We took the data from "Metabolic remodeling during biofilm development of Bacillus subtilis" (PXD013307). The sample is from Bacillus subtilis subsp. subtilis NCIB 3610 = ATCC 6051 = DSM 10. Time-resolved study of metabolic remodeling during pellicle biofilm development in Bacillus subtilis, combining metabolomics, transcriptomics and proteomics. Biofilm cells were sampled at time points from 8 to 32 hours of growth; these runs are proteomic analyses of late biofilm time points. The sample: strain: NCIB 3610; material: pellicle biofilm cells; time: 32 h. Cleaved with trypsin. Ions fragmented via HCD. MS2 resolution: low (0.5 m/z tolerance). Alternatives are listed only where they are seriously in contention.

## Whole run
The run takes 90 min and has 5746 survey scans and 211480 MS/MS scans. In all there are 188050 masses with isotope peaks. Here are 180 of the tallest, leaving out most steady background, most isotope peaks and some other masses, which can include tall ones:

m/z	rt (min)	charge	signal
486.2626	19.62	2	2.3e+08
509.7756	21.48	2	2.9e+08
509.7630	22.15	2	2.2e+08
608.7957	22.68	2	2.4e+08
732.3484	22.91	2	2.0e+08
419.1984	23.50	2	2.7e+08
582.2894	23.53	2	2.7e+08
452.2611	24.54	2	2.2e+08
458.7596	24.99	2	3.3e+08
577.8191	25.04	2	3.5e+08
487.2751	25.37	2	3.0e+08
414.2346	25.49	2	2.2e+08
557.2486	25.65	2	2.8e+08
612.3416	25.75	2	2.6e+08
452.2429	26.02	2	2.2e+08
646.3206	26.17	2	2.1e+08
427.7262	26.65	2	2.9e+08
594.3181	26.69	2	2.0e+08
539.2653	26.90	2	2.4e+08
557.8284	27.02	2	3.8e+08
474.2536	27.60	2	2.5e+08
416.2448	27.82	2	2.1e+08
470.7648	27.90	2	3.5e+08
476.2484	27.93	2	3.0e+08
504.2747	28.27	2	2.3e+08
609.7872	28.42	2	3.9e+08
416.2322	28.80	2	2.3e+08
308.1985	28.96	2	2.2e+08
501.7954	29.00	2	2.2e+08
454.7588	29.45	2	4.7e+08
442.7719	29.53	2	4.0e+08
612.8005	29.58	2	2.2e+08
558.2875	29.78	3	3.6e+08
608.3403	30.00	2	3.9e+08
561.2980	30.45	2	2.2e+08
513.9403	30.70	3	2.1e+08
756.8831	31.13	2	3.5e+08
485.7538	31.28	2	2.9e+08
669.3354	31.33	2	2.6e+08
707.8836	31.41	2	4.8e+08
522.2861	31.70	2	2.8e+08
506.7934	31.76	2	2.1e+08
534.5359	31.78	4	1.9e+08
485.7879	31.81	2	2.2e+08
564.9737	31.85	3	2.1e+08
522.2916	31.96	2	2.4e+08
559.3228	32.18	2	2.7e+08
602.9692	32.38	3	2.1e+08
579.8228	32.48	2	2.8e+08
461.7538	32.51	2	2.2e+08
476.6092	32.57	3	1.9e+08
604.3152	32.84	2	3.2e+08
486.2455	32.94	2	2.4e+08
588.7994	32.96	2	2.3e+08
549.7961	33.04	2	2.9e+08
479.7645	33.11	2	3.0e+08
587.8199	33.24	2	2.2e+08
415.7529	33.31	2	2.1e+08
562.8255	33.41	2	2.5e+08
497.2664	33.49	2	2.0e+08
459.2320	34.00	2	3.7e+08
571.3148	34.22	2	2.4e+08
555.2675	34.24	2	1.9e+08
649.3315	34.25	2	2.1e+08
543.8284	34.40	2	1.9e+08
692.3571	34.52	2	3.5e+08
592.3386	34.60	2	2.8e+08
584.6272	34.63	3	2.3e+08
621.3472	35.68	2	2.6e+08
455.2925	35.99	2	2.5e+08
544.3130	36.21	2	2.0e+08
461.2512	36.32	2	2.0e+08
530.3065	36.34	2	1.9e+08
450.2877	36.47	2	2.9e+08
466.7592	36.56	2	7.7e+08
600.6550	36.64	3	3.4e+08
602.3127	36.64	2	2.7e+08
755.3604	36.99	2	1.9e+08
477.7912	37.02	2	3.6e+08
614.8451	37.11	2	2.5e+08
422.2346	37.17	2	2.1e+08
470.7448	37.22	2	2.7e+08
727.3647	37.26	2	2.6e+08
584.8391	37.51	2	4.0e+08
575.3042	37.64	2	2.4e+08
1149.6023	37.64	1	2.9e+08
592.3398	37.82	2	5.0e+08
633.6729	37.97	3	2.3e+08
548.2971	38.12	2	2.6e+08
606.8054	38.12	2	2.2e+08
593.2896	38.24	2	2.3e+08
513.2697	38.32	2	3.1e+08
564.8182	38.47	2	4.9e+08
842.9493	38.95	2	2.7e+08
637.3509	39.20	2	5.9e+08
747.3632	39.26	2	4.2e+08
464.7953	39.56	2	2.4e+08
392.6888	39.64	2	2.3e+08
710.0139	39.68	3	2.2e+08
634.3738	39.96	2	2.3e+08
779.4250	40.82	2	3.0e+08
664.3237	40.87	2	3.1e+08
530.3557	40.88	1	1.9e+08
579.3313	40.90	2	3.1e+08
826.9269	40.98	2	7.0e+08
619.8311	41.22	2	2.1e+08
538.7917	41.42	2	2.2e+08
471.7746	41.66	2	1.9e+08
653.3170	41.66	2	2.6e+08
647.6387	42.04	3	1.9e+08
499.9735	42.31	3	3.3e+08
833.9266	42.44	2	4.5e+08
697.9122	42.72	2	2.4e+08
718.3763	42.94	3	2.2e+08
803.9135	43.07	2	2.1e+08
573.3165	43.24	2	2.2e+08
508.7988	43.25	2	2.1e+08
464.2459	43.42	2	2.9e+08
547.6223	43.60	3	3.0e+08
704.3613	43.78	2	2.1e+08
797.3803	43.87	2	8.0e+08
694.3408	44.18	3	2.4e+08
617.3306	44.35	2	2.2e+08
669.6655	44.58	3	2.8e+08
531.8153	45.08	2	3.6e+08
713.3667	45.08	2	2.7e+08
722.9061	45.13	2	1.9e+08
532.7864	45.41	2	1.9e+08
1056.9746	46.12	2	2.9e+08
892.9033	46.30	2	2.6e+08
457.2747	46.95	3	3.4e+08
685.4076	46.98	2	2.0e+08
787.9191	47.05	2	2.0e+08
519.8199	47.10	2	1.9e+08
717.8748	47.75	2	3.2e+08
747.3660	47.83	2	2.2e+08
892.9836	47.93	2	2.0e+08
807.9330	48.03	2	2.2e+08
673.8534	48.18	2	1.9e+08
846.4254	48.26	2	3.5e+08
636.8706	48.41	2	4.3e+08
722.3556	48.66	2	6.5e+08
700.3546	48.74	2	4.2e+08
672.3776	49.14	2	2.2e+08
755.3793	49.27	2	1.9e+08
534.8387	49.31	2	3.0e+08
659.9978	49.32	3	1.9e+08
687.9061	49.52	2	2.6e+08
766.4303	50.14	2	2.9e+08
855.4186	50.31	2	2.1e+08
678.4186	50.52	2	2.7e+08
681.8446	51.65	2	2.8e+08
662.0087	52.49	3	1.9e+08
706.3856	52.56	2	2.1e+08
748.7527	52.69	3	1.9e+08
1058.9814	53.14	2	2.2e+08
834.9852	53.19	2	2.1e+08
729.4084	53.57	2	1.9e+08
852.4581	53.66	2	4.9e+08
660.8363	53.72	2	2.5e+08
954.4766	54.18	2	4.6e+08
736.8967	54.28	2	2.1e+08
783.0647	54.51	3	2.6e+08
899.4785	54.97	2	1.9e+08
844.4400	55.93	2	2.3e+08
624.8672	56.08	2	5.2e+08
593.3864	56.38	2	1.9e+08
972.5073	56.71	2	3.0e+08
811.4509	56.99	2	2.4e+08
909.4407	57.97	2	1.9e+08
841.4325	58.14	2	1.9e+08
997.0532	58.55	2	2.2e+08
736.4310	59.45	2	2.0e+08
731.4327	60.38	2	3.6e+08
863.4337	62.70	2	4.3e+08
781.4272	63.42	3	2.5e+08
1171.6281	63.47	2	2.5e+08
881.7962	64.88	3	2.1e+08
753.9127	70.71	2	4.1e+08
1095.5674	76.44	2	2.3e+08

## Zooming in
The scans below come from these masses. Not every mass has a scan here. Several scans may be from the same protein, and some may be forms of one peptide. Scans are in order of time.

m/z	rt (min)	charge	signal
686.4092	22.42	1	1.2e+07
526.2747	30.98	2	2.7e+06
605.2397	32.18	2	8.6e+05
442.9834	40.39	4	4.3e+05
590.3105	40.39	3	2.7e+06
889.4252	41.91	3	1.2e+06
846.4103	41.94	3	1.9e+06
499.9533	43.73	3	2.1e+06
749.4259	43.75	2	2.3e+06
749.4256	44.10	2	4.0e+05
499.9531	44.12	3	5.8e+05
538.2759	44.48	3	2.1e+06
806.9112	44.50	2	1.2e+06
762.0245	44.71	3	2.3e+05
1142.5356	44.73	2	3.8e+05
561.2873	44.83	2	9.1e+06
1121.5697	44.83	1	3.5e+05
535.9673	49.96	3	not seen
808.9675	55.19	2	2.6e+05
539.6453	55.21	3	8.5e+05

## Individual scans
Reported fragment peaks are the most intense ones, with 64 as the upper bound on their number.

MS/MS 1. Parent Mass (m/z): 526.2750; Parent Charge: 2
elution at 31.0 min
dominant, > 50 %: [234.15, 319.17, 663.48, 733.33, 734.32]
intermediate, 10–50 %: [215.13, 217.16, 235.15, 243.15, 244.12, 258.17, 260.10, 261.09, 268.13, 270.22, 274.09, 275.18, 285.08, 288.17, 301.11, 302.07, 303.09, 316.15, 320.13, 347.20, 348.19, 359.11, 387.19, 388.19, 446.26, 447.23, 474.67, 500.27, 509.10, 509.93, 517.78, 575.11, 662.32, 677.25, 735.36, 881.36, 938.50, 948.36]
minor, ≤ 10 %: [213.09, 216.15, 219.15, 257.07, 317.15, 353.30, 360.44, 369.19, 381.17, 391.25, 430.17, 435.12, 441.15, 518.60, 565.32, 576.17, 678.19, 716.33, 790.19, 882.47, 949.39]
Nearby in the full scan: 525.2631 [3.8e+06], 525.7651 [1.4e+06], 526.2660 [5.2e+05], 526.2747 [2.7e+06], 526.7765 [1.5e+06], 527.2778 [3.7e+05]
What it could be:
* NGFASEVISK | likely
* NGFASEVLSK | unlikely
Protein: Uncharacterized N-acetyltransferase YoaA (yoaA, O34569)
Peak assignments for the first candidate:
- y2, 234.15
- y5(2+), 288.17
- b3-18, 301.11
- b3-17, 302.07
- b3, 319.17
- y3, 347.20
- y4, 446.26
- y6, 662.32
- y7-17, 716.33
- y7, 733.33

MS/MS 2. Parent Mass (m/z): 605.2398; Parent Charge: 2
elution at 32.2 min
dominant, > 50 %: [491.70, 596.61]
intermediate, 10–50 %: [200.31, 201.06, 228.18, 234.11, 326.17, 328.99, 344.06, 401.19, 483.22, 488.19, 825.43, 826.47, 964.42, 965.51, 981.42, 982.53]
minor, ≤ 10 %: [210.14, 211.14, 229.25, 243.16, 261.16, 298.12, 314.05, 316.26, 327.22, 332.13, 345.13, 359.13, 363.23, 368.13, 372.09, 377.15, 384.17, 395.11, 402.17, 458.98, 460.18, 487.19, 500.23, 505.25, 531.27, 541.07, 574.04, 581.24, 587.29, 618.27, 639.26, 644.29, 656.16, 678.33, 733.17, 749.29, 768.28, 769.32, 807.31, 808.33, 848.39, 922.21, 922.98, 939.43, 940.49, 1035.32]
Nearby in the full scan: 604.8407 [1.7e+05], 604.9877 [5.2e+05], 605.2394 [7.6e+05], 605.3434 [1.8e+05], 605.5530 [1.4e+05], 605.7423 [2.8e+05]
What it could be: no confident match

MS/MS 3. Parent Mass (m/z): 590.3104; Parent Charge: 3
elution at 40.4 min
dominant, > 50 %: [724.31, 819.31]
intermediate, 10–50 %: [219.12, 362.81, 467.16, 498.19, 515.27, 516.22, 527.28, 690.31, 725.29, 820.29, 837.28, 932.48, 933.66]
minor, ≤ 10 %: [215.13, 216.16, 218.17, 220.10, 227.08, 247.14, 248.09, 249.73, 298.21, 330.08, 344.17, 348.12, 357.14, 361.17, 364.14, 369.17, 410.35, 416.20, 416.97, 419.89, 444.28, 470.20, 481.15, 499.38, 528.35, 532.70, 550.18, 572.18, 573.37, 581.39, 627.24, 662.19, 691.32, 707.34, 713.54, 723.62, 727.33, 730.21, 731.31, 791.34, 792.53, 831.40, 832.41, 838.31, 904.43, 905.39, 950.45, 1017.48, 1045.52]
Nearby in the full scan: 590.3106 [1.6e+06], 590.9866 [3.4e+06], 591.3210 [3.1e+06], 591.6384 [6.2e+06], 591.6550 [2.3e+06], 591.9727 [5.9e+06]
What it could be:
* RAEIGYEIIPEHWR | confident
Protein: Uncharacterized N-acetyltransferase YoaA (yoaA, O34569)
Peak assignments:
- y2-17, 344.17
- b3, 357.14
- y2, 361.17
- y5(2+), 362.81
- b4, 470.20
- y3-17, 481.15
- y3, 498.19
- y3 isotope, 499.38
- b5, 527.28
- b5 isotope, 528.35
- y4, 627.24
- b6, 690.31
- b6 isotope, 691.32
- y5, 724.31
- y5 isotope, 725.29
- a7, 791.34
- b7, 819.31
- b7 isotope, 820.29
- y6, 837.28
- y6 isotope, 838.31
- a8, 904.43
- b8, 932.48
- b8 isotope, 933.66
- y7, 950.45
- b9, 1045.52

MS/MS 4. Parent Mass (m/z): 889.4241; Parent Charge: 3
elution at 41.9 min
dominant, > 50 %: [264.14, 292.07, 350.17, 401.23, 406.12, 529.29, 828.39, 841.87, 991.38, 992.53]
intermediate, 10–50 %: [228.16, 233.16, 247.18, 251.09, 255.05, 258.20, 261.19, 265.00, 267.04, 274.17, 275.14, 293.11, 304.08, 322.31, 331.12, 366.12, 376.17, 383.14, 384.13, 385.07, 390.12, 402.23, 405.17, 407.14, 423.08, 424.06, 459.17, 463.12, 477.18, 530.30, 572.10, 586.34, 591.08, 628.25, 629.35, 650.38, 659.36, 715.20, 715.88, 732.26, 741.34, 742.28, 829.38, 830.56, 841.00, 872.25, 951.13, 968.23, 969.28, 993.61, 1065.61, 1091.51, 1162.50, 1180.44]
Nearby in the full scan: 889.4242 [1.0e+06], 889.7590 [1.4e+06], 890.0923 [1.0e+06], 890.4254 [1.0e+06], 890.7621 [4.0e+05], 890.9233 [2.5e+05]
What it could be:
* QYMYQNGTPYDTNVYSIVKPRE | confident
Protein: Uncharacterized N-acetyltransferase YoaA (yoaA, O34569)
Peak assignments:
- a2, 264.14
- b2, 292.07
- y2, 304.08
- y3-18, 383.14
- y3-17, 384.13
- y3, 401.23
- y3 isotope, 402.23
- b3-18, 405.17
- b3, 423.08
- y4, 529.29
- y4 isotope, 530.30
- b4, 586.34
- y5, 628.25
- b12(2+), 732.26
- y6, 741.34
- y7, 828.39
- y7 isotope, 829.38
- y14(2+), 841.00
- b8-18 or y17-18(2+), 968.23
- b8-17, 969.28
- y8, 991.38

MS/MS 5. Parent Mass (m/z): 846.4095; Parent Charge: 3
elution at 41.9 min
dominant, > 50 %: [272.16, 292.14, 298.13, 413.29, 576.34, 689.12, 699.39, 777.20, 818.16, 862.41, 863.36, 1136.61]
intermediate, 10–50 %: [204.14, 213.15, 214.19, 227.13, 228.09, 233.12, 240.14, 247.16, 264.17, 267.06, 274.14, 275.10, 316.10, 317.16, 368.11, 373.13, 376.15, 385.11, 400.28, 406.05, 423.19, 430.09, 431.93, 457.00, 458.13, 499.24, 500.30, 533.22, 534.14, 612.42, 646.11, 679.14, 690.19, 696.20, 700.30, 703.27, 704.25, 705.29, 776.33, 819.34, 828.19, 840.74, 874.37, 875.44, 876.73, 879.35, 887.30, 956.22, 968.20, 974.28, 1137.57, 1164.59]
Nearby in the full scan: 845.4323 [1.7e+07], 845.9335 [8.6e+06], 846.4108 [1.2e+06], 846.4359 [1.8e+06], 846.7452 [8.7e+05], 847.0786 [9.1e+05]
Compared with scan 4, the neutral mass is about 129.04 Da lighter. Recurring here: that scan's b2 and b3. Moved by the same mass: that scan's y3 to 272.16 (y2 here), y4 to 400.28 (y3 here), y5 to 499.24 (y4 here), y6 to 612.42 (y5 here), y7 to 699.39 (y6 here).
What it could be:
* QYMYQNGTPYDTNVYSIVKPR | confident
Protein: Uncharacterized N-acetyltransferase YoaA (yoaA, O34569)
Peak assignments:
- a2, 264.17
- y2, 272.16
- b2-18, 274.14
- b2-17, 275.10
- b2, 292.14
- y3, 400.28
- b3, 423.19
- y4, 499.24
- y5, 612.42
- b5-18, 696.20
- y6, 699.39
- y6 isotope, 700.30
- y13(2+), 776.33
- b6, 828.19
- prec-18(3+), 840.74
- y7, 862.41

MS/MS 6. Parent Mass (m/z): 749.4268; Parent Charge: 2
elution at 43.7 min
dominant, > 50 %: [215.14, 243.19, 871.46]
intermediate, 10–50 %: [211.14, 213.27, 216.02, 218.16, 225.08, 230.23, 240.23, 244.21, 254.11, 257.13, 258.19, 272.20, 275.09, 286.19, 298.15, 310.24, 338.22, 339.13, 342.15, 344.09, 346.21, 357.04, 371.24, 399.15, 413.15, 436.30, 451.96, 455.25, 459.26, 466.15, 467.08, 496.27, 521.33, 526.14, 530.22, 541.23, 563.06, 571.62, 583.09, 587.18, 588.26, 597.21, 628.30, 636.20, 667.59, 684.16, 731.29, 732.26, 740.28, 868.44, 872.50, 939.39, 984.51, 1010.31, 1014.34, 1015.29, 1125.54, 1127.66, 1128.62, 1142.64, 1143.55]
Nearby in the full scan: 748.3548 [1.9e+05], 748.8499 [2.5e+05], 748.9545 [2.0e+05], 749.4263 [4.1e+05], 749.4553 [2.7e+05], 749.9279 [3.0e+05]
What it could be:
* ELIGTIGFHALAQK | confident
Protein: Uncharacterized N-acetyltransferase YoaA (yoaA, O34569)
Peak assignments:
- a2, 215.14
- b2-18, 225.08
- b2, 243.19
- y2-18, 257.13
- y2, 275.09
- b3-18, 338.22
- y3, 346.21
- b4, 413.15
- y8(2+), 436.30
- y4, 459.26
- b5-18, 496.27
- y5, 530.22
- y12(2+), 628.30
- y6 or b13-18(2+), 667.59
- prec-18(2+), 740.28
- y8, 871.46
- y8 isotope, 872.50
- y9, 984.51
- y11-17, 1125.54
- y11, 1142.64
- y11 isotope, 1143.55

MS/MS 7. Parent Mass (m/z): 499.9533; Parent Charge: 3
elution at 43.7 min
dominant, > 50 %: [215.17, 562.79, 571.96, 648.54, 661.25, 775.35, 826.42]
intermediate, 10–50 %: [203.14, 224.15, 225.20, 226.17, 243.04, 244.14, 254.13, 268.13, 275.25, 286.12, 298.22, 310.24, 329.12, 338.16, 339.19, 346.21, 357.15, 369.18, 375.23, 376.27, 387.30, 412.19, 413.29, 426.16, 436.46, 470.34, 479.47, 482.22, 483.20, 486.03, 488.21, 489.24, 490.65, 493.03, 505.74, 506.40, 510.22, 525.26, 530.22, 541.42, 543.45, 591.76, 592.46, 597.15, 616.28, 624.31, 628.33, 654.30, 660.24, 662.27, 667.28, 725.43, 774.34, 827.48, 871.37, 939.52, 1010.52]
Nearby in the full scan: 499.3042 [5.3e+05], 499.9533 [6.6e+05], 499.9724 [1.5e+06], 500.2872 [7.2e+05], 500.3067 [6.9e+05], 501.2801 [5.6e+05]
The same neutral mass as scan 6, in a different charge state and at about the same time. The peaks in common include that scan's b2, y2, y3, y5, y8, y8(2+) and y12(2+).
What it could be:
* ELIGTIGFHALAQK | confident
Protein: Uncharacterized N-acetyltransferase YoaA (yoaA, O34569)
Peak assignments:
- a2, 215.17
- b2, 243.04
- y2, 275.25
- y9(3+) or y3-17, 329.12
- b3-18, 338.16
- y3, 346.21
- y8(2+), 436.46
- y9(2+), 493.03
- y5, 530.22
- y10(2+), 543.45
- y11(2+), 571.96
- y12(2+), 628.33
- y6, 667.28
- y8, 871.37

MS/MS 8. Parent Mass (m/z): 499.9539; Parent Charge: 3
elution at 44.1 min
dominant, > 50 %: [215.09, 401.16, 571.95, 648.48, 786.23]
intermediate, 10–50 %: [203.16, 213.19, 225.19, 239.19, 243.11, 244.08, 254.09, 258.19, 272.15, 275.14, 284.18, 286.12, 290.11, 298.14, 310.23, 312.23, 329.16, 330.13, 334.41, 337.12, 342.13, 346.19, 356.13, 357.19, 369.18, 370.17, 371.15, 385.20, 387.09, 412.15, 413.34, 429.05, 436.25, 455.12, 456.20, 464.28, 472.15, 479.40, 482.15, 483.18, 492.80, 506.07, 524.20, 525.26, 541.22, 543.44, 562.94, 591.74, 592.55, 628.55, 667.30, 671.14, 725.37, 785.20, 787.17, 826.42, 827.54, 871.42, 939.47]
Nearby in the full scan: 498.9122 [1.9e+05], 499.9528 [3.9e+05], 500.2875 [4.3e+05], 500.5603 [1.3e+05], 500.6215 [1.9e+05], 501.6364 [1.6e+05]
The same neutral mass as scan 6, in a different charge state and at about the same time. Shared peaks include that scan's b2, b4, y2, y3, y8, y8(2+) and y12(2+).
What it could be:
* ELIGTIGFHALAQK | confident
Protein: Uncharacterized N-acetyltransferase YoaA (yoaA, O34569)
Peak assignments:
- a2, 215.09
- b2-18, 225.19
- b2, 243.11
- y2, 275.14
- y3-17 or y9(3+), 329.16
- y3, 346.19
- b3, 356.13
- b4, 413.34
- y8(2+), 436.25
- y9(2+), 492.80
- y10(2+), 543.44
- y11(2+), 571.95
- y12(2+), 628.55
- y6, 667.30
- y8, 871.42

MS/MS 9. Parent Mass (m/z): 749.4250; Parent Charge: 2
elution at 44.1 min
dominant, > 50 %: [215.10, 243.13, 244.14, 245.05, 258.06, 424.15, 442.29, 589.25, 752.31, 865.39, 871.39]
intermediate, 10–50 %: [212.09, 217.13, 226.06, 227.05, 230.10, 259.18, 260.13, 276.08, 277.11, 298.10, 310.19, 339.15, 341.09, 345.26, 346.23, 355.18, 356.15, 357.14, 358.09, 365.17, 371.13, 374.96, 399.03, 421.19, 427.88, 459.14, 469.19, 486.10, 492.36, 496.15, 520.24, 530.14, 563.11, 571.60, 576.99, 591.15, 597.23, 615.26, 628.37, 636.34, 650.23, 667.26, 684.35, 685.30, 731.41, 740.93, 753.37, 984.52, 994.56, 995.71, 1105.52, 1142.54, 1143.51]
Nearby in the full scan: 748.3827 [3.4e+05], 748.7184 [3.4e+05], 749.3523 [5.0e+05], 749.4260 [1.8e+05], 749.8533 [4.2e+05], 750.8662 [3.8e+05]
Same neutral mass as scan 7, in a different charge state and at about the same time. Recurring here: that scan's b2, y3, y5, y6, y8 and y12(2+).
What it could be:
* ELIGTIGFHALAQK | confident
Protein: Uncharacterized N-acetyltransferase YoaA (yoaA, O34569)
Peak assignments:
- a2, 215.10
- b2, 243.13
- y3, 346.23
- y4, 459.14
- a5, 486.10
- b5-18, 496.15
- y5, 530.14
- y12(2+), 628.37
- y6-17, 650.23
- y6, 667.26
- b7, 684.35
- y8, 871.39
- y9, 984.52
- y11, 1142.54
- y11 isotope, 1143.51

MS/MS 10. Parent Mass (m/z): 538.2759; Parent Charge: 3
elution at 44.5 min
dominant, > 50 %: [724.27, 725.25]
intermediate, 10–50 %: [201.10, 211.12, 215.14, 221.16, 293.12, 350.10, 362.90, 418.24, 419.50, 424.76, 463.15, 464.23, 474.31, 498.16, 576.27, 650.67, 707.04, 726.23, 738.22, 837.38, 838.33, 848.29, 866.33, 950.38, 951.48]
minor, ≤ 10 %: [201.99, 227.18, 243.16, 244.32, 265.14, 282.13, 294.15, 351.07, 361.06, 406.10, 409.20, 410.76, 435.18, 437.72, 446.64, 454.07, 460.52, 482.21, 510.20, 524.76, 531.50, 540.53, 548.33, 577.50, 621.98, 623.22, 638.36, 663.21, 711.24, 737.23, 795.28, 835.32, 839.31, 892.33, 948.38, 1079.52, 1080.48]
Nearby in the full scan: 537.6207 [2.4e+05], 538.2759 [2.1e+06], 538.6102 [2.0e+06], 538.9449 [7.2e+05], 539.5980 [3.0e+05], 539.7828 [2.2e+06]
Against scan 3, this peptide measures about 156.10 Da lighter. The peaks in common include that scan's y2, y3, y5, y5(2+), y6 and y7. Shifted by that mass: that scan's b3 to 201.10 (b2 here), b7 to 663.21 (b6 here).
What it could be:
* AEIGYEIIPEHWR | confident
Protein: Uncharacterized N-acetyltransferase YoaA (yoaA, O34569)
Peak assignments:
- b2, 201.10
- y2, 361.06
- y5(2+), 362.90
- y6(2+), 419.50
- y3, 498.16
- y9(2+), 621.98
- y10(2+), 650.67
- b6, 663.21
- y11(2+), 707.04
- y5, 724.27
- y6, 837.38
- y7, 950.38
- y8, 1079.52

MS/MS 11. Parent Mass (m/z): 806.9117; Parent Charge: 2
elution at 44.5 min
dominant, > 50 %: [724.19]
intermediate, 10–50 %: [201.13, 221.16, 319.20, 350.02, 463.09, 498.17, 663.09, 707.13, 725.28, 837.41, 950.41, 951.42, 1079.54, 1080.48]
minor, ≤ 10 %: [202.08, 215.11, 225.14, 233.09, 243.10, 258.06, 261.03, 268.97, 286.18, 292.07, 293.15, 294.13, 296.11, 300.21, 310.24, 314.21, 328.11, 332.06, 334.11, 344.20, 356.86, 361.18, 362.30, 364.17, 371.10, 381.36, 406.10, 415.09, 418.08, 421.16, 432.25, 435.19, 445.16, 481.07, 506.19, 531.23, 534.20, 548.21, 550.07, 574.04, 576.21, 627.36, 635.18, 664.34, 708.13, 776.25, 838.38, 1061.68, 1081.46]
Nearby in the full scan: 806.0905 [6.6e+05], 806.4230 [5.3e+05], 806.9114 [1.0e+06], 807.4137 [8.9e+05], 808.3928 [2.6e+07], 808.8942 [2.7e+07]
The same neutral mass as scan 10, in a different charge state and at about the same time. Recurring here: that scan's b2, y2, y3, y5, y6, y7 and y8.
What it could be:
* AEIGYEIIPEHWR | confident
Protein: Uncharacterized N-acetyltransferase YoaA (yoaA, O34569)
Peak assignments:
- b2, 201.13
- a3, 286.18
- b3-18, 296.11
- b3, 314.21
- y2-17, 344.20
- y2, 361.18
- b4, 371.10
- y3, 498.17
- a5, 506.19
- b5, 534.20
- y4, 627.36
- y11(2+) or y5-17, 707.13
- y5, 724.19
- y5 isotope, 725.28
- b7, 776.25
- y6, 837.41
- y6 isotope, 838.38
- y7, 950.41
- y7 isotope, 951.42
- y8, 1079.54
- y8 isotope, 1080.48

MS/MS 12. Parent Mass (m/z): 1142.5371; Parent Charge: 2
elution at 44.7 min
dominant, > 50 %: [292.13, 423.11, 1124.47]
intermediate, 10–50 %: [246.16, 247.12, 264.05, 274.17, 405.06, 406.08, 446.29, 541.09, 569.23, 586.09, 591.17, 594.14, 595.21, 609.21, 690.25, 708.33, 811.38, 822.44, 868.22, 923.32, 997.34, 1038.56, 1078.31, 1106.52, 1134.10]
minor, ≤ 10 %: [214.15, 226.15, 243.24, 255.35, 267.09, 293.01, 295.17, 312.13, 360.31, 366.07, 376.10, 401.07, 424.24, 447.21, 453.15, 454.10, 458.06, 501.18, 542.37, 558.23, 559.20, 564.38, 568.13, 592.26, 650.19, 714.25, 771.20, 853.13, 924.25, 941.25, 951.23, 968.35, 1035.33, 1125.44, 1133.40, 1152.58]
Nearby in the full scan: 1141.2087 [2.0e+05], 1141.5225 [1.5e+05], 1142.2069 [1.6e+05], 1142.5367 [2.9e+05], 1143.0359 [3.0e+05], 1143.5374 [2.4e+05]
Compared with scan 5, this peptide measures about 253.15 Da lighter. The peaks in common include that scan's b2 and b3. Shifted by that mass: that scan's y4 to 246.16 (y2 here), y6 to 446.29 (y4 here), y7 to 609.21 (y5 here).
What it could be:
* QYMYQNGTPYDTNVYSIVK | confident
Protein: Uncharacterized N-acetyltransferase YoaA (yoaA, O34569)
Peak assignments:
- y2, 246.16
- a2, 264.05
- b2-18, 274.17
- b2, 292.13
- b3-18, 405.06
- b3-17, 406.08
- b3, 423.11
- b3 isotope, 424.24
- y4, 446.29
- y4 isotope, 447.21
- a4, 558.23
- b4-18, 568.13
- b4-17, 569.23
- b4, 586.09
- y5, 609.21
- y6, 708.33
- b5, 714.25
- b6-17, 811.38
- y7, 822.44
- b7-17, 868.22
- b8-18, 968.35
- y9, 1038.56
- y18(2+), 1078.31
- prec-18(2+), 1133.40

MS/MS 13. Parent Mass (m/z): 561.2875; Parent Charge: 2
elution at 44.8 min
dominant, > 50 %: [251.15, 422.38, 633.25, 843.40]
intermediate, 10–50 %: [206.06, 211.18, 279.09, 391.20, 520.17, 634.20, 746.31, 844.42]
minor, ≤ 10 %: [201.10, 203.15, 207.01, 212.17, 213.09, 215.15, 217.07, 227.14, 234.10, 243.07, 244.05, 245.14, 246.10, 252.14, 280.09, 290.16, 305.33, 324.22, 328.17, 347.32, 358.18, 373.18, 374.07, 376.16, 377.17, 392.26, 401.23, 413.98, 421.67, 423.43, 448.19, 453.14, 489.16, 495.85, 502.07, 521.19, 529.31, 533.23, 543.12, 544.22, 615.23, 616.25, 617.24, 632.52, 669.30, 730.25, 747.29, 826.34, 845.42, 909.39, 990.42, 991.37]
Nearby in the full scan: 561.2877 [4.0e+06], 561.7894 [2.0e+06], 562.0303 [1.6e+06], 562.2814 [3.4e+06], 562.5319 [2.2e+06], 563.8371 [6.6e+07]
What it could be:
* MFPILETDR | confident
Protein: Uncharacterized N-acetyltransferase YoaA (yoaA, O34569)
Peak assignments:
- a2, 251.15
- b2, 279.09
- y3-17, 374.07
- b3, 376.16
- b3 isotope, 377.17
- y3, 391.20
- y3 isotope, 392.26
- y7(2+), 422.38
- y8(2+), 495.85
- y4-18, 502.07
- y4, 520.17
- y4 isotope, 521.19
- y5, 633.25
- y5 isotope, 634.20
- y6, 746.31
- y6 isotope, 747.29
- y7-17, 826.34
- y7, 843.40
- y7 isotope, 844.42
- y8, 990.42
- y8 isotope, 991.37

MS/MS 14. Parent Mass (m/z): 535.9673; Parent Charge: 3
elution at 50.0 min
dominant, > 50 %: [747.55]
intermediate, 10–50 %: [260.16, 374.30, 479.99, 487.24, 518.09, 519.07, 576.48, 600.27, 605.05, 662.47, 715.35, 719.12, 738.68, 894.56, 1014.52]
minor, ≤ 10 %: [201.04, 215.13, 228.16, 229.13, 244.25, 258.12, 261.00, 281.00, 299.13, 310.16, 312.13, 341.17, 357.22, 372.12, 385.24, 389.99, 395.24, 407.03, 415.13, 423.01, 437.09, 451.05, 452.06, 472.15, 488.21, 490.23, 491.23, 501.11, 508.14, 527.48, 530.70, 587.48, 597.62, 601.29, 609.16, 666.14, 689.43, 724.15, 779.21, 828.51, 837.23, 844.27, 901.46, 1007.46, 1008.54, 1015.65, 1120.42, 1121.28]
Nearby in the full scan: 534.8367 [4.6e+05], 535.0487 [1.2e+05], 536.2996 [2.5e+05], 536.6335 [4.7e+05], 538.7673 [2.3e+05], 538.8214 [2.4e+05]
What it could be: none found

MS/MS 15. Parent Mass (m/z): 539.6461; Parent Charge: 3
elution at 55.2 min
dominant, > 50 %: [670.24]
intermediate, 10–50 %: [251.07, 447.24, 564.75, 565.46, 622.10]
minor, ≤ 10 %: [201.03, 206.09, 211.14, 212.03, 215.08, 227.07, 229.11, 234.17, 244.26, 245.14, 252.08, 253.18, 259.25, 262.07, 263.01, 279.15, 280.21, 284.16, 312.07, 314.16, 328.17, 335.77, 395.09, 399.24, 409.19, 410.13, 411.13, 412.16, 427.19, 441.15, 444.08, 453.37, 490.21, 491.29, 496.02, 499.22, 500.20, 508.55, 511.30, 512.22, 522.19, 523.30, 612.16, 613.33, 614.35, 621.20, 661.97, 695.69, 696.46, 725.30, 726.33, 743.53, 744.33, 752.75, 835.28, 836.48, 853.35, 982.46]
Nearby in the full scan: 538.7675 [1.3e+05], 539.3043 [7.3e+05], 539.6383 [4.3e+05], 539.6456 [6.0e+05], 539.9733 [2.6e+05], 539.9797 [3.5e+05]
What it could be:
* MFPILETDRLILR | confident
Protein: Uncharacterized N-acetyltransferase YoaA (yoaA, O34569)
Peak assignments:
- a2, 251.07
- b2, 279.15
- y11(3+), 447.24
- y8(2+), 508.55
- y9(2+), 564.75
- y11(2+) or y5, 670.24
- y12(2+), 743.53

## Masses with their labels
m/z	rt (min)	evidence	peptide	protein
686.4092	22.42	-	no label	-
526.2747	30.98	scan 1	NGFASEVISK (I or L uncertain)	yoaA
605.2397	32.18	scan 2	no label	-
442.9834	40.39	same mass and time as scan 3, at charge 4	RAEIGYEIIPEHWR	yoaA
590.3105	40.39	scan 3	RAEIGYEIIPEHWR	yoaA
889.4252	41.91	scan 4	QYMYQNGTPYDTNVYSIVKPRE	yoaA
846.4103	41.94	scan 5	QYMYQNGTPYDTNVYSIVKPR	yoaA
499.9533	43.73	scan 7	ELIGTIGFHALAQK	yoaA
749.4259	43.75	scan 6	ELIGTIGFHALAQK	yoaA
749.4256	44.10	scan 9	ELIGTIGFHALAQK	yoaA
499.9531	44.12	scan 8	ELIGTIGFHALAQK	yoaA
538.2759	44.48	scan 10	AEIGYEIIPEHWR	yoaA
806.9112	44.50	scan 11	AEIGYEIIPEHWR	yoaA
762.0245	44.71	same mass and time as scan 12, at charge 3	QYMYQNGTPYDTNVYSIVK	yoaA
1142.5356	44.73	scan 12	QYMYQNGTPYDTNVYSIVK	yoaA
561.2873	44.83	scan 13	MFPILETDR	yoaA
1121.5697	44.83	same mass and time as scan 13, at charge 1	MFPILETDR	yoaA
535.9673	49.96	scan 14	no label	-
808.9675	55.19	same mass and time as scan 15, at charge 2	MFPILETDRLILR	yoaA
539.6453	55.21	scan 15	MFPILETDRLILR	yoaA

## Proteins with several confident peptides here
- Scans 1, 3, 4, 5, 6, 7, 8, 9, 10, 11, 12, 13 and 15: 9 peptides of Uncharacterized N-acetyltransferase YoaA (yoaA, O34569). These scans cover residues 1-13, 75-88, 91-114 and 156-177 of its 177 residues.